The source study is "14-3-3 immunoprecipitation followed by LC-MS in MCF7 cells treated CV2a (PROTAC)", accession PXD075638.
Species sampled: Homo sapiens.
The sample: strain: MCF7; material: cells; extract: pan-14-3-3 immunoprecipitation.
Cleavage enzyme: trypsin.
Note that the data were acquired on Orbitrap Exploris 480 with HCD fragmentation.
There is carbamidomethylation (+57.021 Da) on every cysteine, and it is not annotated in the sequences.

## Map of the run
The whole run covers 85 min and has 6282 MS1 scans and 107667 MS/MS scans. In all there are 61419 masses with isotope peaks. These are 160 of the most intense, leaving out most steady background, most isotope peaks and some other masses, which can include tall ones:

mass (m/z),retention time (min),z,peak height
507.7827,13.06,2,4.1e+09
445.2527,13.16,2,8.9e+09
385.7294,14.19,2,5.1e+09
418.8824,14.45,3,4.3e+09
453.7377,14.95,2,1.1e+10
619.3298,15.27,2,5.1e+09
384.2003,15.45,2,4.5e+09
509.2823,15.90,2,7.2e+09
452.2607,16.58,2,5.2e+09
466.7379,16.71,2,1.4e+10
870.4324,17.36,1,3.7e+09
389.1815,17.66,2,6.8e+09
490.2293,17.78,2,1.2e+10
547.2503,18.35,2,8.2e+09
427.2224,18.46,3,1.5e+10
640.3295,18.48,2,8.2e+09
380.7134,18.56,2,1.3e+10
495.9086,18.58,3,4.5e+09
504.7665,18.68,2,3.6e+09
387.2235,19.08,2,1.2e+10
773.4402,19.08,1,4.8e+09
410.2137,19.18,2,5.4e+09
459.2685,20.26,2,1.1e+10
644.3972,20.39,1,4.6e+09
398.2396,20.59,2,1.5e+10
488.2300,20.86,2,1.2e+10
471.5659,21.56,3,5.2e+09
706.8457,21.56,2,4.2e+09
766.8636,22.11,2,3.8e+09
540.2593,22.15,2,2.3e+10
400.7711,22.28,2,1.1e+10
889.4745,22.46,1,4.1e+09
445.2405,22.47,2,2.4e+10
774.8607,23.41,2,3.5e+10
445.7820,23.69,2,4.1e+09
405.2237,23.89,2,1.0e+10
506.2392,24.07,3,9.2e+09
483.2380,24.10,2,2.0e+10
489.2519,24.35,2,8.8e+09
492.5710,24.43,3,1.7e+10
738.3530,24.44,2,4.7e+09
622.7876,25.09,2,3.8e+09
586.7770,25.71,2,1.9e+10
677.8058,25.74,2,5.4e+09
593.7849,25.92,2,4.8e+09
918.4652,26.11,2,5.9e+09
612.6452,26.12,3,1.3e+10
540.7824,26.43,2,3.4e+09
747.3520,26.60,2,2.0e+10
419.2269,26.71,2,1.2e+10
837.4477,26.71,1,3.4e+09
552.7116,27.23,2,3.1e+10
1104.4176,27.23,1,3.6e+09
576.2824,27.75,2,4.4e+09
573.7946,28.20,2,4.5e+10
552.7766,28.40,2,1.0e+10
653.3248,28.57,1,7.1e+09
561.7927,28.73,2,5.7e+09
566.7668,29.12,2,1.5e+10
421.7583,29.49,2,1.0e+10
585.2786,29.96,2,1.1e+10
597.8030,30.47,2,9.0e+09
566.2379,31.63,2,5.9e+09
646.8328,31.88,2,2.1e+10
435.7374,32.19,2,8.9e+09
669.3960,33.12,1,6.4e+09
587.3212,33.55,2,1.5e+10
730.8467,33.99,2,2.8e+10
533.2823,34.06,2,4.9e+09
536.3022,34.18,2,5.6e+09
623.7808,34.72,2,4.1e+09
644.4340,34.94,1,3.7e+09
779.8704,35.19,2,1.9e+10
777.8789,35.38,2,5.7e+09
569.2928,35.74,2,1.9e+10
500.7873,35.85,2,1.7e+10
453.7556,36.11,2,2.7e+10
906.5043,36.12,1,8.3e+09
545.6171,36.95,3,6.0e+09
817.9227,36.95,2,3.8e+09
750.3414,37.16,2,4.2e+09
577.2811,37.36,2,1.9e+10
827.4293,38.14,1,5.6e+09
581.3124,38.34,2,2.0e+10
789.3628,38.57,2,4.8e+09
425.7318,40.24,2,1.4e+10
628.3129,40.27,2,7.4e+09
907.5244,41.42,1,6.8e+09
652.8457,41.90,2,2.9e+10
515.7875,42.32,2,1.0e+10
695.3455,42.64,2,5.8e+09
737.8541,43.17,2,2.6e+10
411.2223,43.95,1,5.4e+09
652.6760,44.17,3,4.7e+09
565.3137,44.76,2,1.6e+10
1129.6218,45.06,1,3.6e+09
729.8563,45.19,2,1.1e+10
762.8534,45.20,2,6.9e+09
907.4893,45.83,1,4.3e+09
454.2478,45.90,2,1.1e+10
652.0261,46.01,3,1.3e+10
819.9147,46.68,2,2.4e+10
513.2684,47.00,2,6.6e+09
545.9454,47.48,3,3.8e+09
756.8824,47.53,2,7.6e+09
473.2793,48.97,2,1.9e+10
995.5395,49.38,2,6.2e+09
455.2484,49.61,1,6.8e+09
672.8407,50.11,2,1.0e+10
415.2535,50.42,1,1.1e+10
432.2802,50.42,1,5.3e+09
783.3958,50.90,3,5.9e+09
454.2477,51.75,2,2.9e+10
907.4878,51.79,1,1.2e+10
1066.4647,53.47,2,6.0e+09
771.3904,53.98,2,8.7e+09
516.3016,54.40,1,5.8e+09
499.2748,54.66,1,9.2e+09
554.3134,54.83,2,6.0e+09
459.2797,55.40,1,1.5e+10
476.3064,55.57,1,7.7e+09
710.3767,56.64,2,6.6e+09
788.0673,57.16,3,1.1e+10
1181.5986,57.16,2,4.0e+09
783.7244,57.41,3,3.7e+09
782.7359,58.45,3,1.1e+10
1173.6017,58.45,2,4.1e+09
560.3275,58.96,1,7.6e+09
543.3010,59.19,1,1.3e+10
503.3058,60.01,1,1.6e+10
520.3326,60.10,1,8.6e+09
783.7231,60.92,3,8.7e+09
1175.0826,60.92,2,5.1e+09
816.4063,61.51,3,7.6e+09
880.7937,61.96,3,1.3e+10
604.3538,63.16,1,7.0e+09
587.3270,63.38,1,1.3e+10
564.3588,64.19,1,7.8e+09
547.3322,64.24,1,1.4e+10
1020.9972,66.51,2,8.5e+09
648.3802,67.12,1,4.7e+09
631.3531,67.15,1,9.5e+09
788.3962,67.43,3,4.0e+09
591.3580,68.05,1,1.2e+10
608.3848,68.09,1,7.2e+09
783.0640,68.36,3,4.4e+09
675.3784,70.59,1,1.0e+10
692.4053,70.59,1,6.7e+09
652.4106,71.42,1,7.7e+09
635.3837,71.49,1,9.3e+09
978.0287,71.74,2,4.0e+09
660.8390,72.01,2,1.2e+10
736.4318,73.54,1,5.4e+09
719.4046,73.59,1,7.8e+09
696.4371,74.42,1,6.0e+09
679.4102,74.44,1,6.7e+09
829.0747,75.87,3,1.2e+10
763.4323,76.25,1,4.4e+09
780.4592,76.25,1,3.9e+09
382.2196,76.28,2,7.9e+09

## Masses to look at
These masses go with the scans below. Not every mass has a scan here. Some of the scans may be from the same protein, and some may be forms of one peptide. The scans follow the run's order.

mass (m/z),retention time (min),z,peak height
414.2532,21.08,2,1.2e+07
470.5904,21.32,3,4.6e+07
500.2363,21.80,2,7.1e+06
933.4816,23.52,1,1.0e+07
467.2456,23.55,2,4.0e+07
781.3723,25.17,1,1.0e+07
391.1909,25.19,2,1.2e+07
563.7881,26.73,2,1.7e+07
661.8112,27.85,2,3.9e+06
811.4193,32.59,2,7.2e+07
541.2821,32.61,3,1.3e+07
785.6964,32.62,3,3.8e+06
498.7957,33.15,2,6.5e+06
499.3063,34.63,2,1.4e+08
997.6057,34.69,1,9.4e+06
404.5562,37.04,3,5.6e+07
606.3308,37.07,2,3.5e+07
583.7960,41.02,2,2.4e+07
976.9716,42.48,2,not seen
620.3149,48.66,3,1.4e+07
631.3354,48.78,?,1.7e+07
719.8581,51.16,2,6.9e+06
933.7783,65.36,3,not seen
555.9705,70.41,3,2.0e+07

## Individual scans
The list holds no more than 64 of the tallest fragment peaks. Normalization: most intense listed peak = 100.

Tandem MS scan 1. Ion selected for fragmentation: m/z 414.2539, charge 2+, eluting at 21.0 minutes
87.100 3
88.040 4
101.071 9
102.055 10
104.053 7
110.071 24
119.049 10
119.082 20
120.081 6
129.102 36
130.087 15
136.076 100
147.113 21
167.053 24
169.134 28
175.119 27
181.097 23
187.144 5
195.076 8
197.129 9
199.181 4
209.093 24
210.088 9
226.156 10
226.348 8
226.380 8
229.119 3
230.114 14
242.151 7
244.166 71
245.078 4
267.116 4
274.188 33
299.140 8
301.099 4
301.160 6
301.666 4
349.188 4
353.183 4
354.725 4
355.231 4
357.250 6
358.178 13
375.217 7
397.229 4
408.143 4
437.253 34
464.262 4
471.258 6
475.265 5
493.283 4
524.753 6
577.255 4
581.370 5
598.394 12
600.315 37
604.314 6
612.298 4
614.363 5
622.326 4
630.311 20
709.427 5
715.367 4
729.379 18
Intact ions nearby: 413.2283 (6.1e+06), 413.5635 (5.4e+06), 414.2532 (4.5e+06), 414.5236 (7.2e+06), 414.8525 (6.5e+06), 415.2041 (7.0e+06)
Putative peptide: TQQLIPK - confident
Ion assignments: [(101.071, "imm Q"), (129.102, "y1-H2O+"), (130.087, "y1-NH3+"), (147.113, "y1+"), (226.156, "y2-H2O+"), (230.114, "b2+"), (244.166, "y2+"), (357.250, "y3+"), (471.258, "b4+"), (581.370, "y5-NH3+"), (598.394, "y5+"), (709.427, "y6-NH3+")]

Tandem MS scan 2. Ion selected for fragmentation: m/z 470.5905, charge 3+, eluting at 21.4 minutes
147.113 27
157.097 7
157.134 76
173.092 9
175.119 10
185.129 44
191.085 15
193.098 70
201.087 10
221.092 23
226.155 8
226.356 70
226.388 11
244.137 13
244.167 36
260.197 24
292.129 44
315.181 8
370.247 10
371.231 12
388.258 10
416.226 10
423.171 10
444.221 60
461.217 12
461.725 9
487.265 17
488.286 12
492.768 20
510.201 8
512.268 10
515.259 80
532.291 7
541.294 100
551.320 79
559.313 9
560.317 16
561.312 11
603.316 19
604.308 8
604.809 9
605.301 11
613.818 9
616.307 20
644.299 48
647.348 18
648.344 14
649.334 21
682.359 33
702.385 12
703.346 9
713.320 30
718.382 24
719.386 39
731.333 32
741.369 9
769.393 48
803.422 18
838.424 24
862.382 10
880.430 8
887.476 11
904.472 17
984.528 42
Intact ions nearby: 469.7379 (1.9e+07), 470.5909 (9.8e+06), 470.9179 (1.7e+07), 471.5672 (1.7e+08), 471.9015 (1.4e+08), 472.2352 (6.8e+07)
Putative peptide: LAGSPPGSGQWKPK - fairly confident
Ion assignments: [(147.113, "y1+"), (157.134, "a2+"), (185.129, "b2+"), (226.155, "y2-H2O+"), (244.167, "y2+"), (492.768, "y9++"), (532.291, "y10-H2O++"), (541.294, "y10++"), (604.809, "y12-NH3++"), (649.334, "b8-H2O+"), (887.476, "y8+"), (984.528, "y9+")]
Likely co-fragmented peptide: SRAEAESMYQIK (3+, m/z 471.57): y2+ 260.197, b3+ 315.181, y3+ 388.258, b4+ 444.221, b5+ 515.259, y4+ 551.320, b6+ 644.299, y5+ 682.359, b7+ 731.333, y6+ 769.393

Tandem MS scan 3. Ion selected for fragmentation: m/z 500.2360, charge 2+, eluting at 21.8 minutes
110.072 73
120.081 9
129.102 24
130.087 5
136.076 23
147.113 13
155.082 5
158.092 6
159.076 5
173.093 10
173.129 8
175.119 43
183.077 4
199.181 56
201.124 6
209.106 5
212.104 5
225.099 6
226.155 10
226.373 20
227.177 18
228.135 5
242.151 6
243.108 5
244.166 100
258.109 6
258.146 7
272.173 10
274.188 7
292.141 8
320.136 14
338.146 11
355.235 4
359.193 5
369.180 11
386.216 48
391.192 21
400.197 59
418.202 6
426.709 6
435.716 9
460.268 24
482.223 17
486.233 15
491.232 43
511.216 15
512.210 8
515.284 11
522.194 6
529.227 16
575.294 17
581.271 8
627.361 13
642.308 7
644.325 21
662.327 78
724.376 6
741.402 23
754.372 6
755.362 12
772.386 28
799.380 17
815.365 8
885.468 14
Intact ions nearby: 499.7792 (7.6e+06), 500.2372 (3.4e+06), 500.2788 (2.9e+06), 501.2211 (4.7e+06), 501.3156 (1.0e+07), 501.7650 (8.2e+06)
Putative peptide: EAHSDWVR - confident
Ion assignments: [(110.072, "imm H"), (158.092, "y1-NH3+"), (173.093, "a2+"), (175.119, "y1+"), (183.077, "b2-H2O+"), (225.099, "int. HS"), (274.188, "y2+"), (320.136, "b3-H2O+"), (338.146, "b3+"), (391.192, "y6-H2O++"), (400.197, "y6++"), (426.709, "y7-H2O++"), (435.716, "y7++"), (460.268, "y3+"), (491.232, "prec-H2O++"), (522.194, "b5-H2O+"), (575.294, "y4+"), (662.327, "y5+"), (799.380, "y6+")]

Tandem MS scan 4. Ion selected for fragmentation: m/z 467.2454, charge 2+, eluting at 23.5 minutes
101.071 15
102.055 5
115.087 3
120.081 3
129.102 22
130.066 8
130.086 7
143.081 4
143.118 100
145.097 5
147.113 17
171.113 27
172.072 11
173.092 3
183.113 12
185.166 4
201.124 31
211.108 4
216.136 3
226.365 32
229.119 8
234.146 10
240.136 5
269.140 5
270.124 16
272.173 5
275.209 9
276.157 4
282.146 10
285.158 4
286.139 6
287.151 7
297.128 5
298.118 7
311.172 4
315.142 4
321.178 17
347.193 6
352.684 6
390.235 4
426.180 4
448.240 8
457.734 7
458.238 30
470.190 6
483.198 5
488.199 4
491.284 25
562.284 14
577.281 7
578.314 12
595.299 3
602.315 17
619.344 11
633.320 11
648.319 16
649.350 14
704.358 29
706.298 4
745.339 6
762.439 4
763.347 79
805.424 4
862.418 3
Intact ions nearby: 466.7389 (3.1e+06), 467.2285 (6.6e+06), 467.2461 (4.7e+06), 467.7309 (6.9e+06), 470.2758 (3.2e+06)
Putative peptide: QWQGLSSK - confident
Ion assignments: [(101.071, "a1+"), (129.102, "y1-H2O+"), (130.086, "y1-NH3+"), (147.113, "y1+"), (216.136, "y2-H2O+"), (234.146, "y2+"), (287.151, "a2+"), (298.118, "b2-NH3+"), (315.142, "b2+"), (321.178, "y3+"), (426.180, "b3-NH3+"), (458.238, "prec-H2O++"), (483.198, "b4-NH3+"), (491.284, "y5+"), (595.299, "b5-H2O+"), (602.315, "y6-NH3+"), (619.344, "y6+"), (805.424, "y7+")]
Likely co-fragmented peptide: AVDAETAEK (2+, m/z 467.23): b2+ 171.113, y2+ 276.157, b3+ 286.139, y3+ 347.193, y4+ 448.240, y5+ 577.281, y6+ 648.319, y7+ 763.347, y8+ 862.418

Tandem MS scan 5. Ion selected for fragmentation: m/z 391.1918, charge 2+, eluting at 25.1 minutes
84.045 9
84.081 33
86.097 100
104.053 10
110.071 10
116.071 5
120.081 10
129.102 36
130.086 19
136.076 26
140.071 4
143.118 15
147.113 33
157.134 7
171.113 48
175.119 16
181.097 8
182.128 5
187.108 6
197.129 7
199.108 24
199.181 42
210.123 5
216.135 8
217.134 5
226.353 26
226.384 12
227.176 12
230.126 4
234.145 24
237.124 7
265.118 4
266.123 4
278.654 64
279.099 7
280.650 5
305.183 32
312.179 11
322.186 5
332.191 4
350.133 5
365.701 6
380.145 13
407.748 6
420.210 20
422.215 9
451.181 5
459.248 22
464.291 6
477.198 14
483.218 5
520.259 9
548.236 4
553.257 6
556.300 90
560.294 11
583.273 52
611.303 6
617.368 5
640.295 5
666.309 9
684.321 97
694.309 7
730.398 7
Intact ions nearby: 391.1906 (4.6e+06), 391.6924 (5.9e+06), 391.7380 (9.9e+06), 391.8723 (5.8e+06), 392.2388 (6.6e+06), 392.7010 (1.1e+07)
Putative peptide: PTYDASK - confident
Ion assignments: [(84.081, "imm K-NH3"), (129.102, "y1-H2O+"), (130.086, "y1-NH3+"), (136.076, "imm Y"), (147.113, "y1+"), (171.113, "a2+"), (181.097, "b2-H2O+"), (199.108, "b2+"), (216.135, "y2-H2O+"), (234.145, "y2+"), (305.183, "y3+"), (350.133, "int. YDA"), (380.145, "int. TYD"), (420.210, "y4+"), (451.181, "int. TYDA"), (477.198, "b4+"), (548.236, "b5+"), (583.273, "y5+"), (666.309, "y6-H2O+"), (684.321, "y6+")]

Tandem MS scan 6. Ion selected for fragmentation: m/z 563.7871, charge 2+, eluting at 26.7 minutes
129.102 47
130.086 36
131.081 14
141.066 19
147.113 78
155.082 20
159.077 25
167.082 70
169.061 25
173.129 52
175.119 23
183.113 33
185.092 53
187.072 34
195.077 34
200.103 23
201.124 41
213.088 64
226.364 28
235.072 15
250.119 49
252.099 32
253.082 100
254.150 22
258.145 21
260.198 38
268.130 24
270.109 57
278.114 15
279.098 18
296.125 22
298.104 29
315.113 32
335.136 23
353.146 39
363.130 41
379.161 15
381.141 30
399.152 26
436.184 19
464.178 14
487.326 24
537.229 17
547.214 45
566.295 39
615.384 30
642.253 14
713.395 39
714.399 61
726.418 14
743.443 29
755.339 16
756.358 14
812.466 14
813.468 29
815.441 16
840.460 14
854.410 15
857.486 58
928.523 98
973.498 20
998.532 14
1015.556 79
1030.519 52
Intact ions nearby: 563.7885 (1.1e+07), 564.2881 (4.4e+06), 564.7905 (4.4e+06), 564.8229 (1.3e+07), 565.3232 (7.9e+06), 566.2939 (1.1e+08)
Putative peptide: PGCVAELQPR - tentative
Ion assignments: [(155.082, "b2+"), (175.119, "y1+"), (315.113, "b3+"), (713.395, "y6+"), (812.466, "y7+")]

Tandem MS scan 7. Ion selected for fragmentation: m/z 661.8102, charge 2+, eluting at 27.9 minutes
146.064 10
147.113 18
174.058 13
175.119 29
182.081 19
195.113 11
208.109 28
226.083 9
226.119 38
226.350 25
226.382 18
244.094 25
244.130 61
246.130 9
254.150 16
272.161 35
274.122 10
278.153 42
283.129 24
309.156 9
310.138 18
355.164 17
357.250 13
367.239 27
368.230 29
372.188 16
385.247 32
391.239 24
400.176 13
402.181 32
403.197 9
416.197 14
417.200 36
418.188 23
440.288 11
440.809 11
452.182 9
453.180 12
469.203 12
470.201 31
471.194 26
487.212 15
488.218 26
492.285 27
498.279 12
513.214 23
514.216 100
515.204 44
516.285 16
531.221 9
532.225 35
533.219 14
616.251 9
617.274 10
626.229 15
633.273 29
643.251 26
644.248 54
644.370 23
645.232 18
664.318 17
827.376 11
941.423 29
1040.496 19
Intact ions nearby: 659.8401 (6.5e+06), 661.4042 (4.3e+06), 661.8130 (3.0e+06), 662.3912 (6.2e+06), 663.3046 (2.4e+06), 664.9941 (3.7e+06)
Putative peptide: HVGNQQYNVTY - leaning
Ion assignments: [(182.081, "y1+"), (283.129, "y2+"), (664.318, "b6+"), (827.376, "b7+"), (941.423, "b8+"), (1040.496, "b9+")]

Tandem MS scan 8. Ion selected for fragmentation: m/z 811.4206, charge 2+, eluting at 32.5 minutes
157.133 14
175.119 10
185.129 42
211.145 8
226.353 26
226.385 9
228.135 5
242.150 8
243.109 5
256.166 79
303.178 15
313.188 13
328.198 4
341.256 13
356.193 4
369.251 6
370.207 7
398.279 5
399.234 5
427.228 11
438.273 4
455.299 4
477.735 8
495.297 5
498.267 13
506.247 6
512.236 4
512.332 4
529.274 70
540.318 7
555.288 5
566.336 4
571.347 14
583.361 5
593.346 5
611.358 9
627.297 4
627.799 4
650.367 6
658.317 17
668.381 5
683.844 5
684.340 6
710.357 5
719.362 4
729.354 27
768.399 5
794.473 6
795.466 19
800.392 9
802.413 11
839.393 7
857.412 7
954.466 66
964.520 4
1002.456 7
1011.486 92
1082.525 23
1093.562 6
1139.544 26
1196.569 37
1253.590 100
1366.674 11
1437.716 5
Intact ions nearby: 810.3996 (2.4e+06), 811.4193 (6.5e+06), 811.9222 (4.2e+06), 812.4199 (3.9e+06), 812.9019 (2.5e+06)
Putative peptide: LAALGGGAGPGAAEPEQR - confident
Ion assignments: [(157.133, "a2+"), (175.119, "y1+"), (185.129, "b2+"), (228.135, "int. LGG"), (242.150, "int. ALG"), (243.109, "int. GGGA"), (256.166, "b3+"), (303.178, "y2+"), (313.188, "int. AALG"), (341.256, "a4+"), (369.251, "b4+"), (477.735, "y9++"), (506.247, "y10++"), (529.274, "y4+"), (540.318, "b7+"), (583.361, "a8+"), (593.346, "b8-H2O+"), (611.358, "b8+"), (627.297, "y14++"), (627.799, "y14++ 13C"), (650.367, "b9-H2O+"), (658.317, "y5+"), (683.844, "y15++"), (684.340, "y15++ 13C"), (710.357, "y16-H2O++"), (719.362, "y16++"), (729.354, "y6+"), (800.392, "y7+"), (802.413, "prec-H2O++"), (857.412, "y8+"), (954.466, "y9+"), (964.520, "b13+"), (1011.486, "y10+"), (1082.525, "y11+"), (1093.562, "b14+"), (1139.544, "y12+"), (1196.569, "y13+"), (1253.590, "y14+"), (1366.674, "y15+"), (1437.716, "y16+")]

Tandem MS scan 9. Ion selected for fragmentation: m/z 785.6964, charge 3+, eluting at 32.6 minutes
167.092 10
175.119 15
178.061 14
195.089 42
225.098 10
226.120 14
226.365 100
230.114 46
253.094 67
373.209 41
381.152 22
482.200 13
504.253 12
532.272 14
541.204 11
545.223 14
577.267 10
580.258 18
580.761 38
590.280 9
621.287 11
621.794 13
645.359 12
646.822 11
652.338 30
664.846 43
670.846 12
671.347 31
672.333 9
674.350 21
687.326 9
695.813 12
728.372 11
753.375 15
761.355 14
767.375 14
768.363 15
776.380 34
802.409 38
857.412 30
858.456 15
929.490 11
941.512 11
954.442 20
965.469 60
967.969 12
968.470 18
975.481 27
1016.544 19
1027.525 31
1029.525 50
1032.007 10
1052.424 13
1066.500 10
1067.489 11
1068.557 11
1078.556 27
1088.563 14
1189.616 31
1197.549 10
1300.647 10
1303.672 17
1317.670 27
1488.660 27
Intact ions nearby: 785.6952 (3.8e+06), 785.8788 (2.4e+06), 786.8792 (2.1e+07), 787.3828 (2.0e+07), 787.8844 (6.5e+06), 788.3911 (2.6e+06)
Putative peptide: GHKGS[+79.9663]FKDDPQLYQEIQER - fairly confident
Ion assignments: [(167.092, "a2+"), (175.119, "y1+"), (195.089, "b2+"), (590.280, "b11-H3PO4++"), (646.822, "b12-H3PO4++"), (652.338, "y10++"), (674.350, "y5+"), (695.813, "b12++"), (802.409, "y6+"), (954.442, "b9-H3PO4+"), (965.469, "y7+"), (967.969, "y16-H3PO4++"), (968.470, "y16-H3PO4++ 13C"), (1052.424, "b9+"), (1078.556, "y8+"), (1303.672, "y10+")]

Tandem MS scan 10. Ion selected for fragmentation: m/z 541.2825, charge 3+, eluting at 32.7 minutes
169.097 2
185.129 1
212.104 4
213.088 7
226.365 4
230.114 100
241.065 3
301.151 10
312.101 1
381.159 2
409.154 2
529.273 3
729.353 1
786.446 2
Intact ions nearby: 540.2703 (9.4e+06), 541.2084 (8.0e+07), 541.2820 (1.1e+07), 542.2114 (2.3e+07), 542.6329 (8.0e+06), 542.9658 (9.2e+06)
Same neutral mass as scan 8, in a different charge state and at about the same time. Shared peaks include scan 8's b2+, y4+ and y6+.
Putative peptide: LAALGGGAGPGAAEPEQR - tentative
Ion assignments: [(185.129, "b2+"), (529.273, "y4+"), (729.353, "y6+")]

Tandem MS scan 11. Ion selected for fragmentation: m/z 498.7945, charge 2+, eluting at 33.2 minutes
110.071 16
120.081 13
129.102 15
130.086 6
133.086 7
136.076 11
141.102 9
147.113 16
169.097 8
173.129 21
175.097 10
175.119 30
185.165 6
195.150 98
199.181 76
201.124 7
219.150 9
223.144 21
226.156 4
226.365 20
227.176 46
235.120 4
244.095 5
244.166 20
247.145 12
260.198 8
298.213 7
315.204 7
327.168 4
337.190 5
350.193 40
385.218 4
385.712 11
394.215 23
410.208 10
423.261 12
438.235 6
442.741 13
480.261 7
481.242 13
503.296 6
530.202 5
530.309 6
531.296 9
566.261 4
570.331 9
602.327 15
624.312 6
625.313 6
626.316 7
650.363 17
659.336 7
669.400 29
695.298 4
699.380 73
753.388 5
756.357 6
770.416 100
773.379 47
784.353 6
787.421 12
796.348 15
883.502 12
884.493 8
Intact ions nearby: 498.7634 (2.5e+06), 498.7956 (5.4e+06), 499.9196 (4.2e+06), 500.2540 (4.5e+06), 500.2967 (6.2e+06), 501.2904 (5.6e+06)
Putative peptide: IIAPANLER - confident
Ion assignments: [(175.119, "y1+"), (199.181, "a2+"), (227.176, "b2+"), (298.213, "b3+"), (350.193, "y6++"), (385.712, "y7++"), (602.327, "y5+"), (699.380, "y6+"), (753.388, "y7-NH3+"), (770.416, "y7+"), (883.502, "y8+")]

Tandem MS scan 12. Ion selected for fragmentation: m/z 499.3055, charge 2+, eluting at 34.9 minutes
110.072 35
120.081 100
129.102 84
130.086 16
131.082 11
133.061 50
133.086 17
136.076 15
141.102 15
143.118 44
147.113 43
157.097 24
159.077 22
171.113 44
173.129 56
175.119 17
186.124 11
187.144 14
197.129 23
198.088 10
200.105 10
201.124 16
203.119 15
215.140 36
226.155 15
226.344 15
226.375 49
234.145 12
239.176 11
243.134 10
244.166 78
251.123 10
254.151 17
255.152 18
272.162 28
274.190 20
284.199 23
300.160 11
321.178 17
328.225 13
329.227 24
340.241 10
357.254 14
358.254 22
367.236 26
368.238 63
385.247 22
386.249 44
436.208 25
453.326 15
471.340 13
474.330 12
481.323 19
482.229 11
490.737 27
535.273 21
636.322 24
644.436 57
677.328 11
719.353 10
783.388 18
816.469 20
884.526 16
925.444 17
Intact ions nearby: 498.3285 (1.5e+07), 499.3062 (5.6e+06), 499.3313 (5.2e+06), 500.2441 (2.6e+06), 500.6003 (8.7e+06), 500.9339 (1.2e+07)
Against scan 1, this peptide measures about 170.10 Da heavier. Recurring here: that scan's y1+, y2+ and y3+.
Putative peptide: LGTQQLIPK - confident
Ion assignments: [(129.102, "y1-H2O+"), (130.086, "y1-NH3+"), (143.118, "a2+"), (147.113, "y1+"), (171.113, "b2+"), (226.155, "y2-H2O+"), (244.166, "y2+"), (254.151, "b3-H2O+"), (272.162, "b3+"), (357.254, "y3+"), (884.526, "y8+")]

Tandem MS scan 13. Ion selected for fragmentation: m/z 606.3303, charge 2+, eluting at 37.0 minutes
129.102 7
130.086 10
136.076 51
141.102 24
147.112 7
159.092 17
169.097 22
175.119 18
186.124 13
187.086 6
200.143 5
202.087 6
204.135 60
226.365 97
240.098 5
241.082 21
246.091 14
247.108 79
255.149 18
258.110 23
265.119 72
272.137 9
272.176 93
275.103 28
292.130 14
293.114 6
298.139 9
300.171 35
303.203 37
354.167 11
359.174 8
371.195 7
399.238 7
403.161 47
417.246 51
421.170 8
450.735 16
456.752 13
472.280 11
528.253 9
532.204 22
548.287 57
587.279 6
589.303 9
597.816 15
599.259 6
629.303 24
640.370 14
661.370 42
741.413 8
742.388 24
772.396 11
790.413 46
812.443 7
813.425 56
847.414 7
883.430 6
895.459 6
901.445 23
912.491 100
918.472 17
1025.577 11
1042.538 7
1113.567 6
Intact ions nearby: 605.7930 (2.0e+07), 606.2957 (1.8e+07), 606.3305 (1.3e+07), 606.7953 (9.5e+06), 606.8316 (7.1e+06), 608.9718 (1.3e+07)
Putative peptide: WIVALTHSER - confident
Ion assignments: [(159.092, "imm W"), (175.119, "y1+"), (272.176, "a2+"), (300.171, "b2+"), (399.238, "b3+"), (456.752, "y8++"), (528.253, "y4+"), (597.816, "prec-NH3++"), (629.303, "y5+"), (742.388, "y6+"), (813.425, "y7+"), (895.459, "y8-NH3+"), (912.491, "y8+"), (1025.577, "y9+")]

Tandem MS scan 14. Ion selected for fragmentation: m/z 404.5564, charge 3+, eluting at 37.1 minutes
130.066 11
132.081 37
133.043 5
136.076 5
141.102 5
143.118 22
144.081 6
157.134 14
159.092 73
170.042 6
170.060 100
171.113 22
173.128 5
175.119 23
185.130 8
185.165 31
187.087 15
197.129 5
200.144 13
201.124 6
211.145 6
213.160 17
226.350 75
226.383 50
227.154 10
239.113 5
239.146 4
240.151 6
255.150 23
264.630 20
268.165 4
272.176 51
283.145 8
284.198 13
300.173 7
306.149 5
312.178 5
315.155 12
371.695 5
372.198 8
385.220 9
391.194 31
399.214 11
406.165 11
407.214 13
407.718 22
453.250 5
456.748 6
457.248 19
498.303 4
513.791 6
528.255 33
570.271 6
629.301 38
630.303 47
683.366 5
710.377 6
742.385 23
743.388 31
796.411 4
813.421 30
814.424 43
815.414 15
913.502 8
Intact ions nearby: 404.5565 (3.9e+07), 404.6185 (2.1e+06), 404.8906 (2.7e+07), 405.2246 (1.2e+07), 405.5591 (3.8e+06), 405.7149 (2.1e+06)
Same neutral mass as scan 13, in a different charge state and at about the same time. Shared peaks include that scan's b2+, y1+, y4+, y5+, y6+, y7+ and y8++.
Putative peptide: WIVALTHSER - confident
Ion assignments: [(159.092, "imm W"), (175.119, "y1+"), (264.630, "y4++"), (272.176, "a2+"), (284.198, "int. IVA"), (300.173, "b2+"), (306.149, "y5-H2O++"), (315.155, "y5++"), (371.695, "y6++"), (391.194, "y3+"), (407.214, "y7++"), (456.748, "y8++"), (528.255, "y4+"), (629.301, "y5+"), (742.385, "y6+"), (813.421, "y7+")]

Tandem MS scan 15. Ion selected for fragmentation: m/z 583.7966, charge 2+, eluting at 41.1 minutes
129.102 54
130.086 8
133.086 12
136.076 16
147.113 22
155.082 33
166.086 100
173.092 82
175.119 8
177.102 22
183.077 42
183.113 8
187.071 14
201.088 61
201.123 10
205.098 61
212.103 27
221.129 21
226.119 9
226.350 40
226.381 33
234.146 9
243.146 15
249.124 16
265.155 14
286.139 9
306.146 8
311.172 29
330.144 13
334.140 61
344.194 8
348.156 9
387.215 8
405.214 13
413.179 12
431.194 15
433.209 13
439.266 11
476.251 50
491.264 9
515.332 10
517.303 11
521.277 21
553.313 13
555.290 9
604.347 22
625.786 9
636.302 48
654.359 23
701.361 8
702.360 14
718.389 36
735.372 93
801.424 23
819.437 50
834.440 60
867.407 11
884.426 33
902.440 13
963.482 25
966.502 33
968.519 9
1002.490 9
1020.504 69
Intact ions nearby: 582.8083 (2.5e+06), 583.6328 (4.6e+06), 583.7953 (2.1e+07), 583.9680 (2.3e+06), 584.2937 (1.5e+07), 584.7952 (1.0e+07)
Putative peptide: EAFTNKPNVF - confident
Ion assignments: [(166.086, "y1+"), (173.092, "a2+"), (183.077, "b2-H2O+"), (201.088, "b2+"), (212.103, "int. PN"), (221.129, "int. FT-CO"), (243.146, "int. NK"), (249.124, "int. FT"), (265.155, "y2+"), (311.172, "int. PNV"), (330.144, "b3-H2O+"), (344.194, "int. TNK"), (348.156, "b3+"), (431.194, "b4-H2O+"), (439.266, "int. KPNV"), (476.251, "y4+"), (491.264, "int. FTNK"), (604.347, "y5+"), (701.361, "y6-NH3+"), (718.389, "y6+"), (801.424, "y7-H2O+"), (819.437, "y7+"), (884.426, "b8-H2O+"), (902.440, "b8+"), (966.502, "y8+")]

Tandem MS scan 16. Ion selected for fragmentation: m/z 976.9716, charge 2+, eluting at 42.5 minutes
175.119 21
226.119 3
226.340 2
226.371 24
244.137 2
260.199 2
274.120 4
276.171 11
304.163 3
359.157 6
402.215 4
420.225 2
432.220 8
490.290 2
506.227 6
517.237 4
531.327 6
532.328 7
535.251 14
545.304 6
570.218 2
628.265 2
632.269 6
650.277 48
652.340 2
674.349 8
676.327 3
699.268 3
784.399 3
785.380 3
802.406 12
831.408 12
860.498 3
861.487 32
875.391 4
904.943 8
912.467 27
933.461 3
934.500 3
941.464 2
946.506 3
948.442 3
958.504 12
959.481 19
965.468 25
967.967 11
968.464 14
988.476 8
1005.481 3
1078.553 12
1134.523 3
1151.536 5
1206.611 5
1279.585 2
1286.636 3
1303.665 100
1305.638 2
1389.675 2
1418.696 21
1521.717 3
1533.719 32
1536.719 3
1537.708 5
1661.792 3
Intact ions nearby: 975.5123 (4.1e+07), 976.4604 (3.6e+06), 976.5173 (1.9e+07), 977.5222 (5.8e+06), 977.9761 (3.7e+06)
Compared with scan 9, this peptide measures about 402.14 Da lighter. The peaks in common include that scan's y1+, y5+, y6+, y7+, y8+, y10+ and y10++. Shifted by that mass: scan 9's b9+ to 650.277 (b6+ here).
Putative peptide: GSFKDDPQLYQEIQER - confident
Ion assignments: [(175.119, "y1+"), (226.119, "int. PQ"), (274.120, "b3-H2O+"), (276.171, "int. FK"), (304.163, "y2+"), (359.157, "int. KDD"), (402.215, "b4-H2O+"), (420.225, "b4+"), (432.220, "y3+"), (506.227, "int. FKDD"), (517.237, "b5-H2O+"), (535.251, "b5+"), (545.304, "y4+"), (632.269, "b6-H2O+"), (650.277, "b6+"), (652.340, "y10++"), (674.349, "y5+"), (784.399, "y6-H2O+"), (785.380, "y6-NH3+"), (802.406, "y6+"), (831.408, "y13++"), (875.391, "b8+"), (904.943, "y14++"), (965.468, "y7+"), (967.967, "prec-H2O++"), (968.464, "prec-NH3++"), (988.476, "b9+"), (1078.553, "y8+"), (1151.536, "b10+"), (1206.611, "y9+"), (1279.585, "b11+"), (1286.636, "y10-NH3+"), (1303.665, "y10+"), (1418.696, "y11+"), (1521.717, "b13+"), (1533.719, "y12+")]

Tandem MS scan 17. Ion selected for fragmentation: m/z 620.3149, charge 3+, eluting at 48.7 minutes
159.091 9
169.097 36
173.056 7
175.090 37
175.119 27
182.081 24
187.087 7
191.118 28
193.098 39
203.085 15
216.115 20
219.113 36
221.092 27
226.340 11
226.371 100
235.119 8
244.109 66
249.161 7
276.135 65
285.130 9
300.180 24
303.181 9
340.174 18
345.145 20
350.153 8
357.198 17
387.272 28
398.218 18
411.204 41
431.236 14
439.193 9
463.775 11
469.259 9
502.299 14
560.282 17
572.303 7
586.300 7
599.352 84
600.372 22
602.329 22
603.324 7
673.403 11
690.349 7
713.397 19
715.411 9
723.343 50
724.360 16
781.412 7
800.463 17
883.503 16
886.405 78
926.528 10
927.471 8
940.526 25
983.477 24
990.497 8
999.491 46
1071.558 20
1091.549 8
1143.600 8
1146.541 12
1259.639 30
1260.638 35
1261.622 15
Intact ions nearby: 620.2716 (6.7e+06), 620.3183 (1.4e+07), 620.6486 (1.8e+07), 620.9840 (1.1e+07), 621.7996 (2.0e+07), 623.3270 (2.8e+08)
Putative peptide: MAFIHPATGGYNPDLVR - confident
Ion assignments: [(175.090, "a2+"), (175.119, "y1+"), (203.085, "b2+"), (300.180, "y5++"), (340.174, "b6-H2O++"), (350.153, "b3+"), (357.198, "y6++"), (387.272, "y3+"), (398.218, "int. FIH"), (469.259, "int. AFIH"), (502.299, "y4+"), (599.352, "y5+"), (713.397, "y6+"), (983.477, "b10+"), (990.497, "y9+"), (1091.549, "y10+"), (1146.541, "b11+"), (1259.639, "y12+"), (1260.638, "y12+ 13C")]

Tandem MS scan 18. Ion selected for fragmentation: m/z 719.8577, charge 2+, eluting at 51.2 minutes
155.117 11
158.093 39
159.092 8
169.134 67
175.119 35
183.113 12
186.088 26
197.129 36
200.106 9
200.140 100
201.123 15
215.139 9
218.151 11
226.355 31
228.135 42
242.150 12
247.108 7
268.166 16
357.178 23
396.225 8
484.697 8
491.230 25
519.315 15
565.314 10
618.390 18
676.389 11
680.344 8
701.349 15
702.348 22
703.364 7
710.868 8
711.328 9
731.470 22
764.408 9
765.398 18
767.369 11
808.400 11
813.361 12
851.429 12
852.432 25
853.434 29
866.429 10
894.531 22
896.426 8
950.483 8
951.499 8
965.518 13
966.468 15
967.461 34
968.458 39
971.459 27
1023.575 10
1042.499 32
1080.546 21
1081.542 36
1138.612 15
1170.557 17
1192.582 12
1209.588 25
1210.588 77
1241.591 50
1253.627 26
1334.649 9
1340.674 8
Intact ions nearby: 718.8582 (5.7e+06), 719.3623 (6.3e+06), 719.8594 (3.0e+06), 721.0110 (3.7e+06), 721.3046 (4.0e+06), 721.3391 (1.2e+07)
Putative peptide: NADDEYLVTSIAK - confident
Ion assignments: [(158.093, "a2+"), (186.088, "b2+"), (200.140, "y2-H2O+"), (201.123, "y2-NH3+"), (218.151, "y2+"), (519.315, "y5+"), (618.390, "y6+"), (731.470, "y7+"), (894.531, "y8+"), (1023.575, "y9+"), (1138.612, "y10+"), (1253.627, "y11+")]

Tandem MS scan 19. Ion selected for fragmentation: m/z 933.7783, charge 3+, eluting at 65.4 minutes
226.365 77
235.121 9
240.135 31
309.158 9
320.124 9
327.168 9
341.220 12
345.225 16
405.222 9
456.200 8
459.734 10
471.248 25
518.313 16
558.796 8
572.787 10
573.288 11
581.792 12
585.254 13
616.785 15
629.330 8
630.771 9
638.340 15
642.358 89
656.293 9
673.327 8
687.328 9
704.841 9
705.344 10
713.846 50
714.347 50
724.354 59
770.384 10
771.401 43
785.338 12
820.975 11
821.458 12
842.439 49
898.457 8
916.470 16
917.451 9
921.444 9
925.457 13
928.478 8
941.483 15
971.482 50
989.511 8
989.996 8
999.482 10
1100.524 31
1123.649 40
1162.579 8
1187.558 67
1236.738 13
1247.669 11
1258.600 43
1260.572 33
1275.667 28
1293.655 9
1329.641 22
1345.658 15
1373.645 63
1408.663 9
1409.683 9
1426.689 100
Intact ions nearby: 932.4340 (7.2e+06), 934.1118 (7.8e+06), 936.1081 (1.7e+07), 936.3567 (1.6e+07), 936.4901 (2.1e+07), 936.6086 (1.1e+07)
Putative peptide: WQRPSS[+79.9663]PPPFLPAASEEAEPAEGLR - leaning or WQRPS[+79.9663]SPPPFLPAASEEAEPAEGLR - doubtful
The site of the modification is ambiguous.
Ion assignments (best match): [(240.135, "int. PAA"), (327.168, "int. PAAS"), (345.225, "y3+"), (459.734, "b8-H3PO4++"), (471.248, "b3+"), (581.792, "b10-H3PO4++"), (585.254, "int. PAASEE"), (638.340, "b11-H3PO4++"), (642.358, "y6+"), (687.328, "b11++"), (704.841, "y14-H2O++"), (705.344, "y14-H2O++ 13C"), (713.846, "y14++"), (714.347, "y14++ 13C"), (724.354, "b6-H3PO4+"), (770.384, "y15++"), (771.401, "y7+"), (842.439, "y8+"), (971.482, "y9+"), (989.511, "y19++"), (1100.524, "y10+"), (1162.579, "b10-H3PO4+"), (1187.558, "y11+"), (1258.600, "y12+"), (1260.572, "b10+"), (1275.667, "b11-H3PO4+"), (1329.641, "y13+"), (1345.658, "a11+"), (1373.645, "b11+"), (1408.663, "y14-H2O+"), (1426.689, "y14+")]

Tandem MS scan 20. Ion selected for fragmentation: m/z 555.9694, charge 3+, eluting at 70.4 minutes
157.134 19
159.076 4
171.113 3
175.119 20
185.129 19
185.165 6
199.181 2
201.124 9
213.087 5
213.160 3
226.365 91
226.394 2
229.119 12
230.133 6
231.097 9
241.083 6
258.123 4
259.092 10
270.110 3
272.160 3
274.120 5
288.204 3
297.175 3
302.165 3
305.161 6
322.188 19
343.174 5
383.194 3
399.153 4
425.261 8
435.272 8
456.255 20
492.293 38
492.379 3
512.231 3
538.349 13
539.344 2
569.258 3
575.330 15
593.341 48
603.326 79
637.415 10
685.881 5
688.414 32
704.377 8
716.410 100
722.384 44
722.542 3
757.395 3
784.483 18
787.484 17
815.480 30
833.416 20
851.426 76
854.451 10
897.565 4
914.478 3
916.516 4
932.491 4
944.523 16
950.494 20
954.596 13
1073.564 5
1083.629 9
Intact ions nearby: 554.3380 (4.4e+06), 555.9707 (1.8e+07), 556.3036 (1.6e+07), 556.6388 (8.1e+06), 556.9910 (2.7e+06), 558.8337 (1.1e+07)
Putative peptide: RGELFLVEETGLFR - confident
Ion assignments: [(159.076, "int. TG"), (171.113, "int. GL"), (175.119, "y1+"), (185.165, "int. LV-CO"), (201.124, "int. VE-CO"), (213.087, "int. ET-H2O"), (213.160, "int. LV"), (229.119, "int. VE"), (231.097, "int. ET"), (241.083, "int. EE-H2O"), (259.092, "int. EE"), (272.160, "int. TGL"), (297.175, "y5++"), (302.165, "b5++"), (305.161, "y2-NH3+"), (322.188, "y2+"), (343.174, "b3+"), (435.272, "y3+"), (456.255, "b4+"), (492.293, "y4+"), (575.330, "y5-H2O+"), (593.341, "y5+"), (603.326, "b5+"), (688.414, "a6+"), (704.377, "y6-H2O+"), (716.410, "b6+"), (722.384, "y6+"), (787.484, "a7+"), (815.480, "b7+"), (833.416, "y7-H2O+"), (851.426, "y7+"), (932.491, "y8-H2O+"), (944.523, "b8+"), (950.494, "y8+"), (1073.564, "b9+")]
Likely co-fragmented peptide: LALGTEEGLFVIHLR (3+, m/z 556.65): b2+ 185.129, y2+ 288.204, y3+ 425.261, y4+ 538.349, y5+ 637.415, y6+ 784.483, y7+ 897.565, y9+ 1083.629

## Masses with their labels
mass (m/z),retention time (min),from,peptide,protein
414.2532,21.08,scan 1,TQQLIPK,ARHGEF16
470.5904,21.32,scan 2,LAGSPPGSGQWKPK,TPRN
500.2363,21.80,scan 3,EAHSDWVR,SEC13
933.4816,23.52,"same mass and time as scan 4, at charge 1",QWQGLSSK,ARHGEF16
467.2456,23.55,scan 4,QWQGLSSK,ARHGEF16
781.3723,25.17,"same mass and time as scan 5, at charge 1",PTYDASK,FLNB
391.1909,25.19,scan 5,PTYDASK,FLNB
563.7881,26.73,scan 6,PGCVAELQPR (uncertain),"TPRN, if the peptide is right"
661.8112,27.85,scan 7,HVGNQQYNVTY (uncertain),"FLNB, if the peptide is right"
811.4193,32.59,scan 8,LAALGGGAGPGAAEPEQR,TPRN
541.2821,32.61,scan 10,LAALGGGAGPGAAEPEQR (uncertain),"TPRN, if the peptide is right"
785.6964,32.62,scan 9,GHKGS[+79.9663]FKDDPQLYQEIQER,ARHGEF16
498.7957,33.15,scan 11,IIAPANLER,ABI2
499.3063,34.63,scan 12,LGTQQLIPK,ARHGEF16
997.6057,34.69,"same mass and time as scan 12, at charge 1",LGTQQLIPK,ARHGEF16
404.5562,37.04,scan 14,WIVALTHSER,ARHGEF16
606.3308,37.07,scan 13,WIVALTHSER,ARHGEF16
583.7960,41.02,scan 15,EAFTNKPNVF,FLNB
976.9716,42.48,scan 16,GSFKDDPQLYQEIQER,ARHGEF16
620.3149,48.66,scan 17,MAFIHPATGGYNPDLVR,FLNB
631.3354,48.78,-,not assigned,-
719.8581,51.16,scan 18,NADDEYLVTSIAK,MTMR4
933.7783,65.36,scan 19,WQRPSS[+79.9663]PPPFLPAASEEAEPAEGLR (site uncertain),TPRN
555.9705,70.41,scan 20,RGELFLVEETGLFR,ARHGEF16

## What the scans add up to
- Scans 1, 4, 9, 12, 13, 14, 16 and 20: 7 peptides of Rho guanine nucleotide exchange factor 16 (ARHGEF16, Q5VV41). These scans cover residues 83-91, 204-222, 505-518 and 611-628 of its 709 residues.
- Scans 2, 8 and 19: 3 peptides of Taperin (TPRN, Q4KMQ1). These scans cover residues 30-47, 238-251 and 413-437 of its 711 residues. Scans 6 and 10 may belong here too.
- Scans 5, 15 and 17: 3 peptides of Filamin-B (FLNB, O75369). These scans cover residues 633-649, 1340-1349 and 1513-1519 of its 2602 residues. Scan 7 may belong here too.